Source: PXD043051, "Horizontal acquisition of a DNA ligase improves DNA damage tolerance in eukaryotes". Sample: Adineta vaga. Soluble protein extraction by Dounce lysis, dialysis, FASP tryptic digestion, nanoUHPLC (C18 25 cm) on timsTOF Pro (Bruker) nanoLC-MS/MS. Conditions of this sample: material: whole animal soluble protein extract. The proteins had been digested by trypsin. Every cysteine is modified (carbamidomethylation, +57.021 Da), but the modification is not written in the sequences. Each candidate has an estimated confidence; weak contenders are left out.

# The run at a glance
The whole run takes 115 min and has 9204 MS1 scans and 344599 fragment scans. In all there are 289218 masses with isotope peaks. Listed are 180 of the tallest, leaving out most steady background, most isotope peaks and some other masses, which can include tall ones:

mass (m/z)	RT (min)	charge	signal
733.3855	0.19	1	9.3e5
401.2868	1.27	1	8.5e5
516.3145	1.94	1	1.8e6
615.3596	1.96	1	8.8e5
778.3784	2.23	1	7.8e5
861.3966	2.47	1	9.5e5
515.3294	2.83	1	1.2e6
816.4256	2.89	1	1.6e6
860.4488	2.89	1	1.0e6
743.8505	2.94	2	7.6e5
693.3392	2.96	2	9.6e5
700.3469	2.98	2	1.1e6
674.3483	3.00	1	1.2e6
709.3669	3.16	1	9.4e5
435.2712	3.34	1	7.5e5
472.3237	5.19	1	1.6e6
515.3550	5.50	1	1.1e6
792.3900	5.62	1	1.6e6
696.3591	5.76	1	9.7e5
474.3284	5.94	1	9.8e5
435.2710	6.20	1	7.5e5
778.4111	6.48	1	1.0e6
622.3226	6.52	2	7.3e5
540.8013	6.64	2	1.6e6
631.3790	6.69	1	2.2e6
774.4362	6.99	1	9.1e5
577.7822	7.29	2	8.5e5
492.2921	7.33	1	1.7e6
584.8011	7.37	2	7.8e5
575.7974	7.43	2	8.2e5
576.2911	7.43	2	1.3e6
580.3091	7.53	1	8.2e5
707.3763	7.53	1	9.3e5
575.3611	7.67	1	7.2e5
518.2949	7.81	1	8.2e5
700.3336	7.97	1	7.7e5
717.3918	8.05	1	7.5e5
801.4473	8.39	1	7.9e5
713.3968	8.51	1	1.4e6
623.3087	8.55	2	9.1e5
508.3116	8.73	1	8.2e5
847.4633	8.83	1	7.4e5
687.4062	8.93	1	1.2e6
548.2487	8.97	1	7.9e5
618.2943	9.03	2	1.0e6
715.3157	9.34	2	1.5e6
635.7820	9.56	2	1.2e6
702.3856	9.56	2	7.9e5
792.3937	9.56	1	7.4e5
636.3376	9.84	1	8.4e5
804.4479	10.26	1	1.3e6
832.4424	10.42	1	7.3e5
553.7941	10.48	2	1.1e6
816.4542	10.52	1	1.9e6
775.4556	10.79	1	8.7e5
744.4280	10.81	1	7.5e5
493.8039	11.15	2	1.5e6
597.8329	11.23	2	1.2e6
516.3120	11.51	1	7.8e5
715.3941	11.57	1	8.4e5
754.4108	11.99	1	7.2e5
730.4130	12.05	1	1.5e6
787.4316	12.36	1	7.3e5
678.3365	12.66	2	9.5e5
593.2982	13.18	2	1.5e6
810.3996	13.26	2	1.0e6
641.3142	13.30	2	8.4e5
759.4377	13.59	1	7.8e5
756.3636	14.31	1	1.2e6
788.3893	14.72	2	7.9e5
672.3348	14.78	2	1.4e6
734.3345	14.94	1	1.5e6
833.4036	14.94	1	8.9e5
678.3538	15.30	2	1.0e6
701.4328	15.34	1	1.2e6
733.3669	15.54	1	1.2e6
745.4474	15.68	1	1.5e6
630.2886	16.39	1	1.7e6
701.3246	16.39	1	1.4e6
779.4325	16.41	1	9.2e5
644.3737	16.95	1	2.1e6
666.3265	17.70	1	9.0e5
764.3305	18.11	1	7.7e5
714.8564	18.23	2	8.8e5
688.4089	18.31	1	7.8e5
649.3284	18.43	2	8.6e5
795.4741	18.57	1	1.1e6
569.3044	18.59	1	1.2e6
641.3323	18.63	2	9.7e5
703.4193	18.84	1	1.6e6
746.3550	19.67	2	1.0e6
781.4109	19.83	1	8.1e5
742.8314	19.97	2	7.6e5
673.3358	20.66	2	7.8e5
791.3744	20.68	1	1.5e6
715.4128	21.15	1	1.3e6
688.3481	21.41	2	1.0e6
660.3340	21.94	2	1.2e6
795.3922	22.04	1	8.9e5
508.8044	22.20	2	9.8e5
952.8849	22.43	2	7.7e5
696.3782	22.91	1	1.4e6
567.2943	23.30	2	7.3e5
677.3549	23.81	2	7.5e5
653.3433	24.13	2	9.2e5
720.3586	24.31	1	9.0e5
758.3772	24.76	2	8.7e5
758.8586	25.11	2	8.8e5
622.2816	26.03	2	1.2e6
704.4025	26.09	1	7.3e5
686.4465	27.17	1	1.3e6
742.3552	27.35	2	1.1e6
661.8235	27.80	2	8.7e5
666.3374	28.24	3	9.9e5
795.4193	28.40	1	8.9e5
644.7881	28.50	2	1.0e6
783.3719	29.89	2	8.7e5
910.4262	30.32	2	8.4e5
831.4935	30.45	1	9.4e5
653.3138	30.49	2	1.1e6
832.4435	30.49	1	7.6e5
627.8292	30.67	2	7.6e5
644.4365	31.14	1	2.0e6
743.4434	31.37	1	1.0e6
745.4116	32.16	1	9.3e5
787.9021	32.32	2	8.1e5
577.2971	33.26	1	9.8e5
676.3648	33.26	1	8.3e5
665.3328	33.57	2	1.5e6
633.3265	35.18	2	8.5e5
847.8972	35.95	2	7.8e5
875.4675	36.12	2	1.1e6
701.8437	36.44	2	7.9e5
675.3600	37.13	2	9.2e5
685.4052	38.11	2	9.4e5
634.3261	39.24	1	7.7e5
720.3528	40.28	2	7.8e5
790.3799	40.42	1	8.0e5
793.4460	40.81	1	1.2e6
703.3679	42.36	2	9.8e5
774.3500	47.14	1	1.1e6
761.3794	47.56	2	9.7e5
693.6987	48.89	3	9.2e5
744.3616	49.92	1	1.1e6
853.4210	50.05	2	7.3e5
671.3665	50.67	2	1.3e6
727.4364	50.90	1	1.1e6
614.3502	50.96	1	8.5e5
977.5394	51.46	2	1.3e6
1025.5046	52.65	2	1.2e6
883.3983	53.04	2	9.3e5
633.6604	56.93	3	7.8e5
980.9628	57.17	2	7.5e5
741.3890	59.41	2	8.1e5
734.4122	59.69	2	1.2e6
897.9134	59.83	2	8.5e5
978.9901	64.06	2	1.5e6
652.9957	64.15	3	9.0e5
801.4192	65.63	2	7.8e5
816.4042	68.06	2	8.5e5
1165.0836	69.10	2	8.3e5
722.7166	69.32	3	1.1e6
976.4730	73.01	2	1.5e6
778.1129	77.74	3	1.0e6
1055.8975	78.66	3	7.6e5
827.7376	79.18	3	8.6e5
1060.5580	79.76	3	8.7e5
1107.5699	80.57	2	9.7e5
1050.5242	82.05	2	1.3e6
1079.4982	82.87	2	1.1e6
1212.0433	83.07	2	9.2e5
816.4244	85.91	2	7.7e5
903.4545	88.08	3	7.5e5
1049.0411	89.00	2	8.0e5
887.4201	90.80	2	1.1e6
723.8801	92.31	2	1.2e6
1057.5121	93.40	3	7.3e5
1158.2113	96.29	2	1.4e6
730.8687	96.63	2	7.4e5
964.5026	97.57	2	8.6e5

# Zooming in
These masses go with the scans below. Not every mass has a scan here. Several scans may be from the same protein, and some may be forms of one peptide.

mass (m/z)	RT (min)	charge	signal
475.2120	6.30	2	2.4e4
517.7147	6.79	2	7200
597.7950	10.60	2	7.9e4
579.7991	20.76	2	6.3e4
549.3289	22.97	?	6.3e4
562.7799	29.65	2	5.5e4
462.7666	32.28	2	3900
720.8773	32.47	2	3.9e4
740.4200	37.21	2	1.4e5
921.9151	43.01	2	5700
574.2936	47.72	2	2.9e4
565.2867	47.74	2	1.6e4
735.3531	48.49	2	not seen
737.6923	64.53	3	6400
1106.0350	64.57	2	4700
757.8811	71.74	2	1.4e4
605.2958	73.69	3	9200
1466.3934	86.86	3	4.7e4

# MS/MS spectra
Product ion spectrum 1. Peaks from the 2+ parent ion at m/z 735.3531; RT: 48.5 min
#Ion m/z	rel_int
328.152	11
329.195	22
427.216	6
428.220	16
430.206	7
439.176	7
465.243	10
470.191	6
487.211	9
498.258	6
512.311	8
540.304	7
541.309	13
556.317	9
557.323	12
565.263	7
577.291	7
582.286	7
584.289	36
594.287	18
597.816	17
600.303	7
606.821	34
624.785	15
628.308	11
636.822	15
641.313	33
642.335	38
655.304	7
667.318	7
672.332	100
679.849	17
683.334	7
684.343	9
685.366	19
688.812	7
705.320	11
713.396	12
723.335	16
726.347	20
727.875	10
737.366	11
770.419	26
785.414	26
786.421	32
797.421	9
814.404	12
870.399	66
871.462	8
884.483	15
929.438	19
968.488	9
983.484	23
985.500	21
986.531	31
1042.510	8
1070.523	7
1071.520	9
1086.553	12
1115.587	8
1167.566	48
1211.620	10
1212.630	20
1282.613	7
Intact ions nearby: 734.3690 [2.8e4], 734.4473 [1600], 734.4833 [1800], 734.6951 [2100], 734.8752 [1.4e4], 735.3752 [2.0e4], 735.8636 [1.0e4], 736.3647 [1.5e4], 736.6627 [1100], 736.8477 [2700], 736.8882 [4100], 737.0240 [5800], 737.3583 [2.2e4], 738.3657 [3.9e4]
Likeliest peptide: STNPSIFEEGFNK (near certain)
Protein: ENTH domain-containing protein (EDS130_LOCUS18023, A0A814L9K6, Adineta ricciae)
Assigned peaks: 465.243 [y4]; 594.287 [y5 +E]; 723.335 [y6 +E]; 870.399 [y7 +F]; 983.484 [y8 +I]; 1070.523 [y9 +S]; 1167.566 [y10 +P]; 584.289 [y10++]; 641.313 [y11++ +N]; 487.211 [b5]; 600.303 [b6 +I]; 705.320 [y6-H2O]; 470.191 [b5-NH3]; 582.286 [b6-H2O]; 726.347 [precursor-H2O++]
Probably mixed in: GQAPETVIPLDDGR (2+, m/z 734.38): 672.332 [y6]; 683.334 [b7]; 785.414 [y7]; 884.483 [y8]; 1211.620 [y11]

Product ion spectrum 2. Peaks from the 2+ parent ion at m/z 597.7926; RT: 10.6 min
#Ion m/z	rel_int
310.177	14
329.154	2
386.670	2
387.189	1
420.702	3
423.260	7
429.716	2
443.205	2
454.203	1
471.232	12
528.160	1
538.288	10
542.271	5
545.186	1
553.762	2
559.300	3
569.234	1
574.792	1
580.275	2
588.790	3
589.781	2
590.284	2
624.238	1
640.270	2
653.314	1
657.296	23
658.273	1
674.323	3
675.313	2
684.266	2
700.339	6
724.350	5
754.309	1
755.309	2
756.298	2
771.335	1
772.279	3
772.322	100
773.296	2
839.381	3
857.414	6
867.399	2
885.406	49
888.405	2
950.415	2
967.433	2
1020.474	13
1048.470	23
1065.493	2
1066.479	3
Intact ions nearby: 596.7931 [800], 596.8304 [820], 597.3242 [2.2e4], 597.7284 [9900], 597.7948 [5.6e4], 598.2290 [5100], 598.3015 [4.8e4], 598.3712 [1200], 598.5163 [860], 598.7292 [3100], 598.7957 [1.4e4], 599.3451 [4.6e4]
Likeliest peptide: ARQDADDLYK (near certain)
Protein: Annexin (EDS130_LOCUS3329, A0A815ZQS6, Adineta ricciae)
Assigned peaks: 310.177 [y2 +YK]; 423.260 [y3 +L]; 538.288 [y4 +D]; 653.314 [y5 +D]; 724.350 [y6 +A]; 839.381 [y7 +D]; 967.433 [y8 +Q]; 471.232 [b4]; 542.271 [b5 +A]; 657.296 [b6 +D]; 329.154 [b6++]; 772.322 [b7 +D]; 386.670 [b7++]; 885.406 [b8 +L]; 443.205 [b8++]; 1048.470 [b9 +Y]; 950.415 [y8-NH3]; 553.762 [y9-NH3++]; 454.203 [b4-NH3]; 640.270 [b6-NH3]; 754.309 [b7-H2O]; 867.399 [b8-H2O]; 857.414 [a8]; 1020.474 [a9]; 588.790 [precursor-H2O++]

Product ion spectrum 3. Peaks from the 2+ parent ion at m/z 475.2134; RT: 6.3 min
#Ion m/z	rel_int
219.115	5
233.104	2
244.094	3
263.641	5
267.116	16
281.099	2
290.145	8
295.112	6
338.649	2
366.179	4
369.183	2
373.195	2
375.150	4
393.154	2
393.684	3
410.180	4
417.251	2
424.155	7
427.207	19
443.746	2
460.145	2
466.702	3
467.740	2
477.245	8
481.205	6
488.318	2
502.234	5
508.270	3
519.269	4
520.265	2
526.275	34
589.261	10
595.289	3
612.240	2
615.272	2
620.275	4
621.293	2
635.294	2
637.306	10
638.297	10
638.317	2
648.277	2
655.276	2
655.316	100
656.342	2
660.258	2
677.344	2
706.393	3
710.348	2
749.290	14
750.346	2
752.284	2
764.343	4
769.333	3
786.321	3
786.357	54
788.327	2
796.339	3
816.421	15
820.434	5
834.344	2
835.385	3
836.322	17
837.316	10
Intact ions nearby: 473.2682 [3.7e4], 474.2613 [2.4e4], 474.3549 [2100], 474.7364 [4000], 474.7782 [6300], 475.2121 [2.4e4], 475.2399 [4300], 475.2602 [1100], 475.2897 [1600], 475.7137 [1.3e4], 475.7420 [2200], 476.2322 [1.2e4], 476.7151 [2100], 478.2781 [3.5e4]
Likeliest peptide: YMEVHDR (near certain)
Protein: Mitochondrial import inner membrane translocase subunit (EDS130_LOCUS29105, A0A816BTK0, Adineta ricciae)
Assigned peaks: 290.145 [y2 +DR]; 427.207 [y3 +H]; 526.275 [y4 +V]; 263.641 [y4++]; 655.316 [y5 +E]; 786.357 [y6 +M]; 393.684 [y6++]; 295.112 [b2 +YM]; 424.155 [b3 +E]; 410.180 [y3-NH3]; 508.270 [y4-H2O]; 637.306 [y5-H2O]; 638.297 [y5-NH3]; 769.333 [y6-NH3]; 267.116 [a2]; 466.702 [precursor-NH3++]; 366.179 [int(EVH)]; 481.205 [int(EVHD)]

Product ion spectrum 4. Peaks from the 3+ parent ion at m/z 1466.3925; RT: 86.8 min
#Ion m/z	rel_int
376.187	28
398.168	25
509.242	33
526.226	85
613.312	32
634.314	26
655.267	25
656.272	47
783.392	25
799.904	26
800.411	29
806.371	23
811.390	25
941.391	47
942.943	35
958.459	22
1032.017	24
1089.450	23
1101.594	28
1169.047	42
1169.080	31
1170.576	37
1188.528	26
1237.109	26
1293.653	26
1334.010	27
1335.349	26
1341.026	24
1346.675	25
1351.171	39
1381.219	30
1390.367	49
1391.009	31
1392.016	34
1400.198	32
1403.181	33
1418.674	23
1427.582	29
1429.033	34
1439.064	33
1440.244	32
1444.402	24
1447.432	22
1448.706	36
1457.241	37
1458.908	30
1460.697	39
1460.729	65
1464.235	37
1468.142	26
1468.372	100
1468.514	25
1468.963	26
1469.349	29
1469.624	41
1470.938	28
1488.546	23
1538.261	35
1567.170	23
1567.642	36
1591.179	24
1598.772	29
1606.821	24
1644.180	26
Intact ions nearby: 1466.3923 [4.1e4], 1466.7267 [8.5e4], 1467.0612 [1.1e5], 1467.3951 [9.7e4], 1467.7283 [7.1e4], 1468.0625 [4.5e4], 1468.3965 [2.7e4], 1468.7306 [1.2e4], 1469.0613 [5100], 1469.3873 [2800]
Likeliest peptide: unknown

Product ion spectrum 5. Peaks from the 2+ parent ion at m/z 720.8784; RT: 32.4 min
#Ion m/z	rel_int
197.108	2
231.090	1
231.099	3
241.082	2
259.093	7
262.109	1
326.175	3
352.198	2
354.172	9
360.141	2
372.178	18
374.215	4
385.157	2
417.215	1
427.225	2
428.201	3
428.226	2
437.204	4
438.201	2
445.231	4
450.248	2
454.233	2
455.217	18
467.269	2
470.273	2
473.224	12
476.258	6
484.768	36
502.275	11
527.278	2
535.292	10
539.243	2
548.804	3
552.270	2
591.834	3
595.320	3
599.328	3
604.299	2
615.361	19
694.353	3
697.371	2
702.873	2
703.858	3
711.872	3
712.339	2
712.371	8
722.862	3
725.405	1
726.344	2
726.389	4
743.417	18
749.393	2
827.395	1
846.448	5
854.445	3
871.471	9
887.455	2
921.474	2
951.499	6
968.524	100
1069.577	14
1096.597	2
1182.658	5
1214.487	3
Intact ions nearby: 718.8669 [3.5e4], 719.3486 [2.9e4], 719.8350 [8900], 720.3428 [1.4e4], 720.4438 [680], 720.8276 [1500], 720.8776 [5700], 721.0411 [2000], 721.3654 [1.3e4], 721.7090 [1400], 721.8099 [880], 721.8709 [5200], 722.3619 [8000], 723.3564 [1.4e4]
Likeliest peptide: EELTPQQIQQAR (near certain)
Protein: a variant or close relative of Annexin (EDS130_LOCUS3329, A0A815ZQS6, Adineta ricciae)
Assigned peaks: 374.215 [y3 +QAR]; 502.275 [y4 +Q]; 615.361 [y5 +I]; 743.417 [y6 +Q]; 871.471 [y7 +Q]; 968.524 [y8 +P]; 484.768 [y8++]; 1069.577 [y9 +T]; 535.292 [y9++]; 1182.658 [y10 +L]; 591.834 [y10++]; 259.093 [b2 +EE]; 372.178 [b3 +L]; 473.224 [b4 +T]; 726.389 [y6-NH3]; 854.445 [y7-NH3]; 951.499 [y8-NH3]; 476.258 [y8-NH3++]; 241.082 [b2-H2O]; 455.217 [b4-H2O]; 552.270 [b5-H2O]; 921.474 [b8-H2O]; 231.099 [a2]; 445.231 [a4]; 711.872 [precursor-H2O++]; 712.371 [precursor-NH3++]; 595.320 [int(PQQIQ)]

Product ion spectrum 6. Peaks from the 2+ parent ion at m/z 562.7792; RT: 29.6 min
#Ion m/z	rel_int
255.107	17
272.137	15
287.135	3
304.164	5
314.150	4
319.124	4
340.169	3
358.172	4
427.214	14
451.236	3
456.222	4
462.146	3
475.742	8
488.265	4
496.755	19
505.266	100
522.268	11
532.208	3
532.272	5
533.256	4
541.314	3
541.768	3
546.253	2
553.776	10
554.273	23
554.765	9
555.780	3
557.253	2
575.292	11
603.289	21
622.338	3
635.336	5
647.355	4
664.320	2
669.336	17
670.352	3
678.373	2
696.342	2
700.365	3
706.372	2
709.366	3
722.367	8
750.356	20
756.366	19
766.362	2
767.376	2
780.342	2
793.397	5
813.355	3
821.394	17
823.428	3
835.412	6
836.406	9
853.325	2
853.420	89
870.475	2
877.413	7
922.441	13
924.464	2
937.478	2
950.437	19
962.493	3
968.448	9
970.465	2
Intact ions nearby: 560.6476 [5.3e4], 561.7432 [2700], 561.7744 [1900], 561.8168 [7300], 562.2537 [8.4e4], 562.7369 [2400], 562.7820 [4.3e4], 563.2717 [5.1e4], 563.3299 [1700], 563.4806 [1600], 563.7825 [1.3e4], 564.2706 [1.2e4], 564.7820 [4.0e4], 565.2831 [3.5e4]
Likeliest peptide: DRPSFFAER (near certain)
Protein: Annexin (EDS130_LOCUS3329, A0A815ZQS6, Adineta ricciae)
Assigned peaks: 304.164 [y2 +ER]; 522.268 [y4 +FA]; 669.336 [y5 +F]; 756.366 [y6 +S]; 853.420 [y7 +P]; 427.214 [y7++]; 505.266 [y8++ +R]; 272.137 [b2 +DR]; 456.222 [b4 +PS]; 603.289 [b5 +F]; 750.356 [b6 +F]; 821.394 [b7 +A]; 950.437 [b8 +E]; 287.135 [y2-NH3]; 358.172 [y3-NH3]; 835.412 [y7-H2O]; 496.755 [y8-NH3++]; 255.107 [b2-NH3]; 575.292 [a5]; 722.367 [a6]; 793.397 [a7]; 922.441 [a8]; 553.776 [precursor-H2O++]; 488.265 [int(RPSF)]

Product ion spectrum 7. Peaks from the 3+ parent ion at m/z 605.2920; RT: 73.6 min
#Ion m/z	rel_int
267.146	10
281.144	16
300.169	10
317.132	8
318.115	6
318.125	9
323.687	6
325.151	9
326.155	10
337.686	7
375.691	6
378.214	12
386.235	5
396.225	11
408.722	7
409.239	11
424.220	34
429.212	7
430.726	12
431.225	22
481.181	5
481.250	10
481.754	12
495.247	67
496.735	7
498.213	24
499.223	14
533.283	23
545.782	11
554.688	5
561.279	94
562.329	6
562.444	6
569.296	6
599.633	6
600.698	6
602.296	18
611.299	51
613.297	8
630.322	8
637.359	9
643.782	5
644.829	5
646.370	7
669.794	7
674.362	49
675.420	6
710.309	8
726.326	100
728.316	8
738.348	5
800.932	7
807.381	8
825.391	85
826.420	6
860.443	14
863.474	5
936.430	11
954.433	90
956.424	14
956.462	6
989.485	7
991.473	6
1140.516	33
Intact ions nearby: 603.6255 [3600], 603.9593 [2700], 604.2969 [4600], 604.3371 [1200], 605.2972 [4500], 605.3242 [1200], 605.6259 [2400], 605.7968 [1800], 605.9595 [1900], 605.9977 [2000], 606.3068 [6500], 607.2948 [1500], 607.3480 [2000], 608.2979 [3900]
Likeliest peptide: unidentified

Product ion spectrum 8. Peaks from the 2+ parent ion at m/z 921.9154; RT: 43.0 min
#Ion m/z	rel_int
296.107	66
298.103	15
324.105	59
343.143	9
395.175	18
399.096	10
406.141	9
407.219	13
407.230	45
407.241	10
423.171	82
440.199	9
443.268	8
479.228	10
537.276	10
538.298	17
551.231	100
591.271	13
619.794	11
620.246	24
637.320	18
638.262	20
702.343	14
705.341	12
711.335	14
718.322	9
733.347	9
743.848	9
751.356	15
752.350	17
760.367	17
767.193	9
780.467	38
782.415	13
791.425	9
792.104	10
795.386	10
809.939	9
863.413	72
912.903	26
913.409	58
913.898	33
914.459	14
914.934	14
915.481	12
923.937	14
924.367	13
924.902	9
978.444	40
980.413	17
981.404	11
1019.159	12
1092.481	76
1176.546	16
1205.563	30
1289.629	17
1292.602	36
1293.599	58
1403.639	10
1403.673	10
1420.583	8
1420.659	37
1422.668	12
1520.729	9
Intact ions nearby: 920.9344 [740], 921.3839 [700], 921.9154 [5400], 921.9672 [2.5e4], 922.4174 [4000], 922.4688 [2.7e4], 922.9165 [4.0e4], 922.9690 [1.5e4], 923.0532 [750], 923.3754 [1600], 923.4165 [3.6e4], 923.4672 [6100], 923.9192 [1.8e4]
Likeliest peptide: CYVQSLNDPETEPYK (near certain)
Protein: KIF-binding protein (EDS130_LOCUS8890, A0A813YE47, Adineta ricciae)
Assigned peaks: 407.230 [y3 +PYK]; 637.320 [y5 +TE]; 863.413 [y7 +PE]; 978.444 [y8 +D]; 1092.481 [y9 +N]; 1205.563 [y10 +L]; 1292.602 [y11 +S]; 1420.659 [y12 +Q]; 760.367 [y13++ +V]; 324.105 [b2 +CY]; 423.171 [b3 +V]; 551.231 [b4 +Q]; 638.262 [b5 +S]; 751.356 [b6 +L]; 980.413 [b8 +ND]; 1403.639 [y12-NH3]; 620.246 [b5-H2O]; 296.107 [a2]; 395.175 [a3]; 912.903 [precursor-H2O++]; 913.409 [precursor-NH3++]

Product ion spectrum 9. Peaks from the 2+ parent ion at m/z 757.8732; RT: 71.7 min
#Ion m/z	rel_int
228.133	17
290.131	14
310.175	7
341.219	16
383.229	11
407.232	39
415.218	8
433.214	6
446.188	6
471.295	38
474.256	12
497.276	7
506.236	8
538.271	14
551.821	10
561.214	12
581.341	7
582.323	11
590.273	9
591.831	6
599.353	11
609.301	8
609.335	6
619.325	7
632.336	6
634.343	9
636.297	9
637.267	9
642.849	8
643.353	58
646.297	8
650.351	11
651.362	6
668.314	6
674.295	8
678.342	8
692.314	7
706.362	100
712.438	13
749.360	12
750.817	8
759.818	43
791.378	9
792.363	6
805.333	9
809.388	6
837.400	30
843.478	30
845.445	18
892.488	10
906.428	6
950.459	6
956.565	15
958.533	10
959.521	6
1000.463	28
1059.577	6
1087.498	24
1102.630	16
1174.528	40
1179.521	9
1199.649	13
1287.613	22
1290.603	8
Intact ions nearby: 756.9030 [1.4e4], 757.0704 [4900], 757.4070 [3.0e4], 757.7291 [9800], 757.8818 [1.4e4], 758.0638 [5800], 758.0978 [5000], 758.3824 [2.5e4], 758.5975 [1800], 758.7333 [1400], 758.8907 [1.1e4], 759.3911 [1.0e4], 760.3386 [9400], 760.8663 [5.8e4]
Likeliest peptide: INLSSYMPAMPYK (near certain)
Protein: ENTH domain-containing protein (EDS130_LOCUS18023, A0A814L9K6, Adineta ricciae)
Assigned peaks: 310.175 [y2 +YK]; 407.232 [y3 +P]; 538.271 [y4 +M]; 609.301 [y5 +A]; 706.362 [y6 +P]; 837.400 [y7 +M]; 1000.463 [y8 +Y]; 1087.498 [y9 +S]; 1174.528 [y10 +S]; 1287.613 [y11 +L]; 228.133 [b2 +IN]; 341.219 [b3 +L]; 678.342 [b6 +SSY]; 809.388 [b7 +M]; 906.428 [b8 +P]; 497.276 [b5-H2O]; 791.378 [b7-H2O]; 792.363 [b7-NH3]; 650.351 [a6]; 749.360 [precursor-NH3++]

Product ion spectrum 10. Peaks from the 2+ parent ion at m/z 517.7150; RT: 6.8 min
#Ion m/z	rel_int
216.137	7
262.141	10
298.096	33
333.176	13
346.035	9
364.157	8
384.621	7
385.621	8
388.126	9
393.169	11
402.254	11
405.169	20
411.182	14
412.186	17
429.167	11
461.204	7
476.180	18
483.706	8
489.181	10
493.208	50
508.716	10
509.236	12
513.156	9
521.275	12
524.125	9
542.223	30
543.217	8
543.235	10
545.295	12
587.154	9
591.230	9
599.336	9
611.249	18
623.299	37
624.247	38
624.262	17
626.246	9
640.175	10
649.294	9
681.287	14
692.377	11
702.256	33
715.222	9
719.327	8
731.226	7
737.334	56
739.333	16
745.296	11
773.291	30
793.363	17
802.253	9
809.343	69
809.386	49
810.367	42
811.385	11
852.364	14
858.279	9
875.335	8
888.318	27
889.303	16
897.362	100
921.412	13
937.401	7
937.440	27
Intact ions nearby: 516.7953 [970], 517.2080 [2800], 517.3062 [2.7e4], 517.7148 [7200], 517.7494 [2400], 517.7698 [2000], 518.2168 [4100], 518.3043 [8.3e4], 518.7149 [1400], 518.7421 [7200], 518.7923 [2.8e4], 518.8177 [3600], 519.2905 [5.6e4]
Likeliest peptide: HCLMCADK (near certain)
Protein: KIF-binding protein (EDS130_LOCUS8890, A0A813YE47, Adineta ricciae)
Assigned peaks: 262.141 [y2 +DK]; 333.176 [y3 +A]; 493.208 [y4 +C]; 624.247 [y5 +M]; 737.334 [y6 +L]; 897.362 [y7 +C]; 298.096 [b2 +HC]; 411.182 [b3 +L]; 542.223 [b4 +M]; 702.256 [b5 +C]; 773.291 [b6 +A]; 888.318 [b7 +D]; 476.180 [y4-NH3]; 719.327 [y6-H2O]; 393.169 [b3-H2O]; 745.296 [a6]; 508.716 [precursor-H2O++]

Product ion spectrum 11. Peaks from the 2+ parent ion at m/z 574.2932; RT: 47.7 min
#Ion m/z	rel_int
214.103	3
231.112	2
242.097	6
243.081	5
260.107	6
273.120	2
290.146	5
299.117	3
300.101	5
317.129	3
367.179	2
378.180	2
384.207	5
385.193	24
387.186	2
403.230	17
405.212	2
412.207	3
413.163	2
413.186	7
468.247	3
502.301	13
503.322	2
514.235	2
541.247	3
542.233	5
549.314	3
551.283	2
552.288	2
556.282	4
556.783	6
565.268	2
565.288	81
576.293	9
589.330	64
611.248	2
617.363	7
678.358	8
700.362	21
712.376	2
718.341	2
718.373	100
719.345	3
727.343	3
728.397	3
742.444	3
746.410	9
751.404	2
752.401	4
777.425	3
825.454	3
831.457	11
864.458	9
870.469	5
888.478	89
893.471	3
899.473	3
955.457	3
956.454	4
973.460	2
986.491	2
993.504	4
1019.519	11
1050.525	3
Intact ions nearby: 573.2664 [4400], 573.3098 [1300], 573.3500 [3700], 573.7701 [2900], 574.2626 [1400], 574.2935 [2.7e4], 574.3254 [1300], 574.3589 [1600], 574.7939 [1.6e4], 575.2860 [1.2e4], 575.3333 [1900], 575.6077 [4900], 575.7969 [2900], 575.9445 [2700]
Likeliest peptide: QMGIESVIDR (near certain)
Protein: Annexin (EDS130_LOCUS3329, A0A815ZQS6, Adineta ricciae)
Assigned peaks: 290.146 [y2 +DR]; 403.230 [y3 +I]; 502.301 [y4 +V]; 589.330 [y5 +S]; 718.373 [y6 +E]; 831.457 [y7 +I]; 888.478 [y8 +G]; 1019.519 [y9 +M]; 260.107 [b2 +QM]; 317.129 [b3 +G]; 973.460 [b9]; 273.120 [y2-NH3]; 700.362 [y6-H2O]; 870.469 [y8-H2O]; 242.097 [b2-H2O]; 243.081 [b2-NH3]; 299.117 [b3-H2O]; 300.101 [b3-NH3]; 413.186 [b4-NH3]; 541.247 [b5-H2O]; 542.233 [b5-NH3]; 727.343 [b7-H2O]; 955.457 [b9-H2O]; 565.288 [precursor-H2O++]; 387.186 [int(GIES)]; 956.454 [b9-H2O isotope]

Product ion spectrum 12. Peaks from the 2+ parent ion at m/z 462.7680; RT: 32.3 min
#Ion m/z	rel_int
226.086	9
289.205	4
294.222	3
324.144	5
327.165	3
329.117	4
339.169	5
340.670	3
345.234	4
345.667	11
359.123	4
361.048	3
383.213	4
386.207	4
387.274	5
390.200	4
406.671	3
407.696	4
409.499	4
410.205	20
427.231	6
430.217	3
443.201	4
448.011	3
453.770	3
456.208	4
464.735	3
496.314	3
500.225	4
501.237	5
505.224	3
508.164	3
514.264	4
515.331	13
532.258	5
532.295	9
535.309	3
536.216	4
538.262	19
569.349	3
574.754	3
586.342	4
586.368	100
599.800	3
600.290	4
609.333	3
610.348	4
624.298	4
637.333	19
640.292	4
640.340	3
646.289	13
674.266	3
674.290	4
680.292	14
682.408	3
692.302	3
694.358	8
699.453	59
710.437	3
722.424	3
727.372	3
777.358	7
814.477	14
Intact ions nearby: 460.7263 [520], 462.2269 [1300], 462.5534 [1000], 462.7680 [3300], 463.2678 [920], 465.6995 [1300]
Likeliest peptide: QD[Dehydrated]IAQVIR (toss-up)
Protein: Annexin (EDS130_LOCUS3329, A0A815ZQS6, Adineta ricciae), if the peptide is right
Assigned peaks: 387.274 [y3 +VIR]; 515.331 [y4 +Q]; 586.368 [y5 +A]; 699.453 [y6 +I]; 226.086 [b2 +QD[Dehydrated]]; 339.169 [b3 +I]; 410.205 [b4 +A]; 538.262 [b5 +Q]; 637.333 [b6 +V]; 569.349 [y5-NH3]; 609.333 [a6]

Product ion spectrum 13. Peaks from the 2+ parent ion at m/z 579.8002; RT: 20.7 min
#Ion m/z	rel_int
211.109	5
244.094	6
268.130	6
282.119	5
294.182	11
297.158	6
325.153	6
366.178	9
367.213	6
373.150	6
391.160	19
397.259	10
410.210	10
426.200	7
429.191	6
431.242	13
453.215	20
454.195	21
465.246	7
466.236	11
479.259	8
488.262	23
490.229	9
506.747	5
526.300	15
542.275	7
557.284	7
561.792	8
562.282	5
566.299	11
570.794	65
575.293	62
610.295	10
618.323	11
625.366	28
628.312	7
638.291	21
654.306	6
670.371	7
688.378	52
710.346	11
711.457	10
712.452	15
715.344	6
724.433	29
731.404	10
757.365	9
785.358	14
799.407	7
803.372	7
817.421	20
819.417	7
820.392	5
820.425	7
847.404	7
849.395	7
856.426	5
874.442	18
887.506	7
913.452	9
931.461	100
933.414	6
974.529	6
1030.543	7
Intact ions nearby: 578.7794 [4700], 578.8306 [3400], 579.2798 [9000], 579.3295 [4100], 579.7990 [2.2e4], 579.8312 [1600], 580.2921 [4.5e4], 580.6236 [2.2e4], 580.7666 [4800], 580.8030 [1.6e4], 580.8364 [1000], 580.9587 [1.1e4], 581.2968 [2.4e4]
Likeliest peptide: QVGGELSGHFK (near certain)
Protein: Annexin (EDS130_LOCUS3329, A0A815ZQS6, Adineta ricciae)
Assigned peaks: 294.182 [y2 +FK]; 431.242 [y3 +H]; 488.262 [y4 +G]; 575.293 [y5 +S]; 688.378 [y6 +L]; 817.421 [y7 +E]; 874.442 [y8 +G]; 931.461 [y9 +G]; 466.236 [y9++]; 506.747 [b10++]; 557.284 [y5-H2O]; 670.371 [y6-H2O]; 799.407 [y7-H2O]; 856.426 [y8-H2O]; 913.452 [y9-H2O]; 211.109 [b2-NH3]; 268.130 [b3-NH3]; 325.153 [b4-NH3]; 454.195 [b5-NH3]; 566.299 [b6-H2O]; 654.306 [b7-NH3]; 710.346 [b8-H2O]; 847.404 [b9-H2O]; 570.794 [precursor-H2O++]; 244.094 [int(GGE)]; 282.119 [int(SGH)]; 429.191 [int(SGHF)]

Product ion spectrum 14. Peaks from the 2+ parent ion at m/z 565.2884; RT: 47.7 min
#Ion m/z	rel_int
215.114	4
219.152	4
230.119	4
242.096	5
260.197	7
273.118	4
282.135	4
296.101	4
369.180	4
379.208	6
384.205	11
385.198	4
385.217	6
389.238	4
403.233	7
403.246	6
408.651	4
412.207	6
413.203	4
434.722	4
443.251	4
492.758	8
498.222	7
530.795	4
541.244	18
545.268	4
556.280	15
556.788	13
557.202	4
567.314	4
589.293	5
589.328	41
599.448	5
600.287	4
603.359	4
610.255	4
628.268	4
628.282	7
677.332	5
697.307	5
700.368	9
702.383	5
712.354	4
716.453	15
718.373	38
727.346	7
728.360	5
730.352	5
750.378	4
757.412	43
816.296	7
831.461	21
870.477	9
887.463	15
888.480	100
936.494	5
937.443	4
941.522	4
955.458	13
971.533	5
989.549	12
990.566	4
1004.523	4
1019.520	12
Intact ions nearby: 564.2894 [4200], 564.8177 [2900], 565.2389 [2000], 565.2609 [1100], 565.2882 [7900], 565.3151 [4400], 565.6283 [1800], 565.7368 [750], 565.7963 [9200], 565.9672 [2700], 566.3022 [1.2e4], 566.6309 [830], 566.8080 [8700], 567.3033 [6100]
Likeliest peptide: none found

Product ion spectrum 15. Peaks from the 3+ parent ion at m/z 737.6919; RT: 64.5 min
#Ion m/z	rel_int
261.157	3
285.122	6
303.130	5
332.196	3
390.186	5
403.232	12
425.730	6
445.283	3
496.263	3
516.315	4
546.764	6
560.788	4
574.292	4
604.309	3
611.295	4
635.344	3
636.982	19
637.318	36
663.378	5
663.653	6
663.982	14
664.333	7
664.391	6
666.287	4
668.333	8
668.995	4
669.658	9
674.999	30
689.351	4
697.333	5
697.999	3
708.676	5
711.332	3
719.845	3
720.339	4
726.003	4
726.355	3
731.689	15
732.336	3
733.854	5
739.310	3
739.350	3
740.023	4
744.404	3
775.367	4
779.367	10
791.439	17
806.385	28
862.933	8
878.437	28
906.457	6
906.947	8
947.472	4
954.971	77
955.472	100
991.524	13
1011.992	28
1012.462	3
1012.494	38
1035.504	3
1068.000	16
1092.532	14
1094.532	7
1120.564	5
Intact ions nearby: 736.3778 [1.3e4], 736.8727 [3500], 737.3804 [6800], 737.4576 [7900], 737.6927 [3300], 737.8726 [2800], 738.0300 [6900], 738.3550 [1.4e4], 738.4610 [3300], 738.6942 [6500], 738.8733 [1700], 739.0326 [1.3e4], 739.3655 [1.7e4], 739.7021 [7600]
Likeliest peptide: STNPSIFEEGFNKAEDLANK (near certain)
Protein: ENTH domain-containing protein (EDS130_LOCUS18023, A0A814L9K6, Adineta ricciae)
Assigned peaks: 261.157 [y2 +NK]; 332.196 [y3 +A]; 445.283 [y4 +L]; 689.351 [y6 +ED]; 668.333 [y12++]; 806.385 [y14++ +FE]; 862.933 [y15++ +I]; 906.457 [y16++ +S]; 954.971 [y17++ +P]; 636.982 [y17+++]; 1011.992 [y18++ +N]; 674.999 [y18+++]; 303.130 [b3 +STN]; 726.355 [b13++]; 285.122 [b3-H2O]; 731.689 [precursor-H2O+++]; 574.292 [int(PSIFE)]; 637.318 [y17+++ isotope]; 955.472 [y17++ isotope]; 1012.494 [y18++ isotope]

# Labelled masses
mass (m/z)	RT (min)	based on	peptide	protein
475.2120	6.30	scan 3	YMEVHDR	Mitochondrial import inner membrane translocase subunit (A0A816BTK0)
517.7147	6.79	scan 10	HCLMCADK	KIF-binding protein (A0A813YE47)
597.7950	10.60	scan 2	ARQDADDLYK	Annexin (A0A815ZQS6)
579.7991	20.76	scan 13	QVGGELSGHFK	Annexin (A0A815ZQS6)
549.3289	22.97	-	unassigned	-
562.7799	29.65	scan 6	DRPSFFAER	Annexin (A0A815ZQS6)
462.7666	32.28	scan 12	QD[Dehydrated]IAQVIR (uncertain)	Annexin (A0A815ZQS6), if the peptide is right
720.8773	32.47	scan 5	EELTPQQIQQAR	a variant or close relative of Annexin (A0A815ZQS6)
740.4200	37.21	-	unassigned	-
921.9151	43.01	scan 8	CYVQSLNDPETEPYK	KIF-binding protein (A0A813YE47)
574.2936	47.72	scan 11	QMGIESVIDR	Annexin (A0A815ZQS6)
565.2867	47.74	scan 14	unassigned	-
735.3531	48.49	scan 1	STNPSIFEEGFNK	ENTH domain-containing protein (A0A814L9K6)
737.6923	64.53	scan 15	STNPSIFEEGFNKAEDLANK	ENTH domain-containing protein (A0A814L9K6)
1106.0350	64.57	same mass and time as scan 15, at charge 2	STNPSIFEEGFNKAEDLANK	ENTH domain-containing protein (A0A814L9K6)
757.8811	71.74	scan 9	INLSSYMPAMPYK	ENTH domain-containing protein (A0A814L9K6)
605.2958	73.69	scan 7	unassigned	-
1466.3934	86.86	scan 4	unassigned	-

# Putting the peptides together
- Scans 1, 9 and 15: 3 peptides of ENTH domain-containing protein (EDS130_LOCUS18023, A0A814L9K6, Adineta ricciae). These scans cover residues 6-18 and 214-233 of its 622 residues.
- Scans 2, 5, 6, 11 and 13: 5 peptides of Annexin (EDS130_LOCUS3329, A0A815ZQS6, Adineta ricciae) or of its close relatives. Scan 12 may belong here too.
- Scans 8 and 10: 2 peptides of KIF-binding protein (EDS130_LOCUS8890, A0A813YE47, Adineta ricciae). These scans cover residues 14-28 and 272-279 of its 583 residues.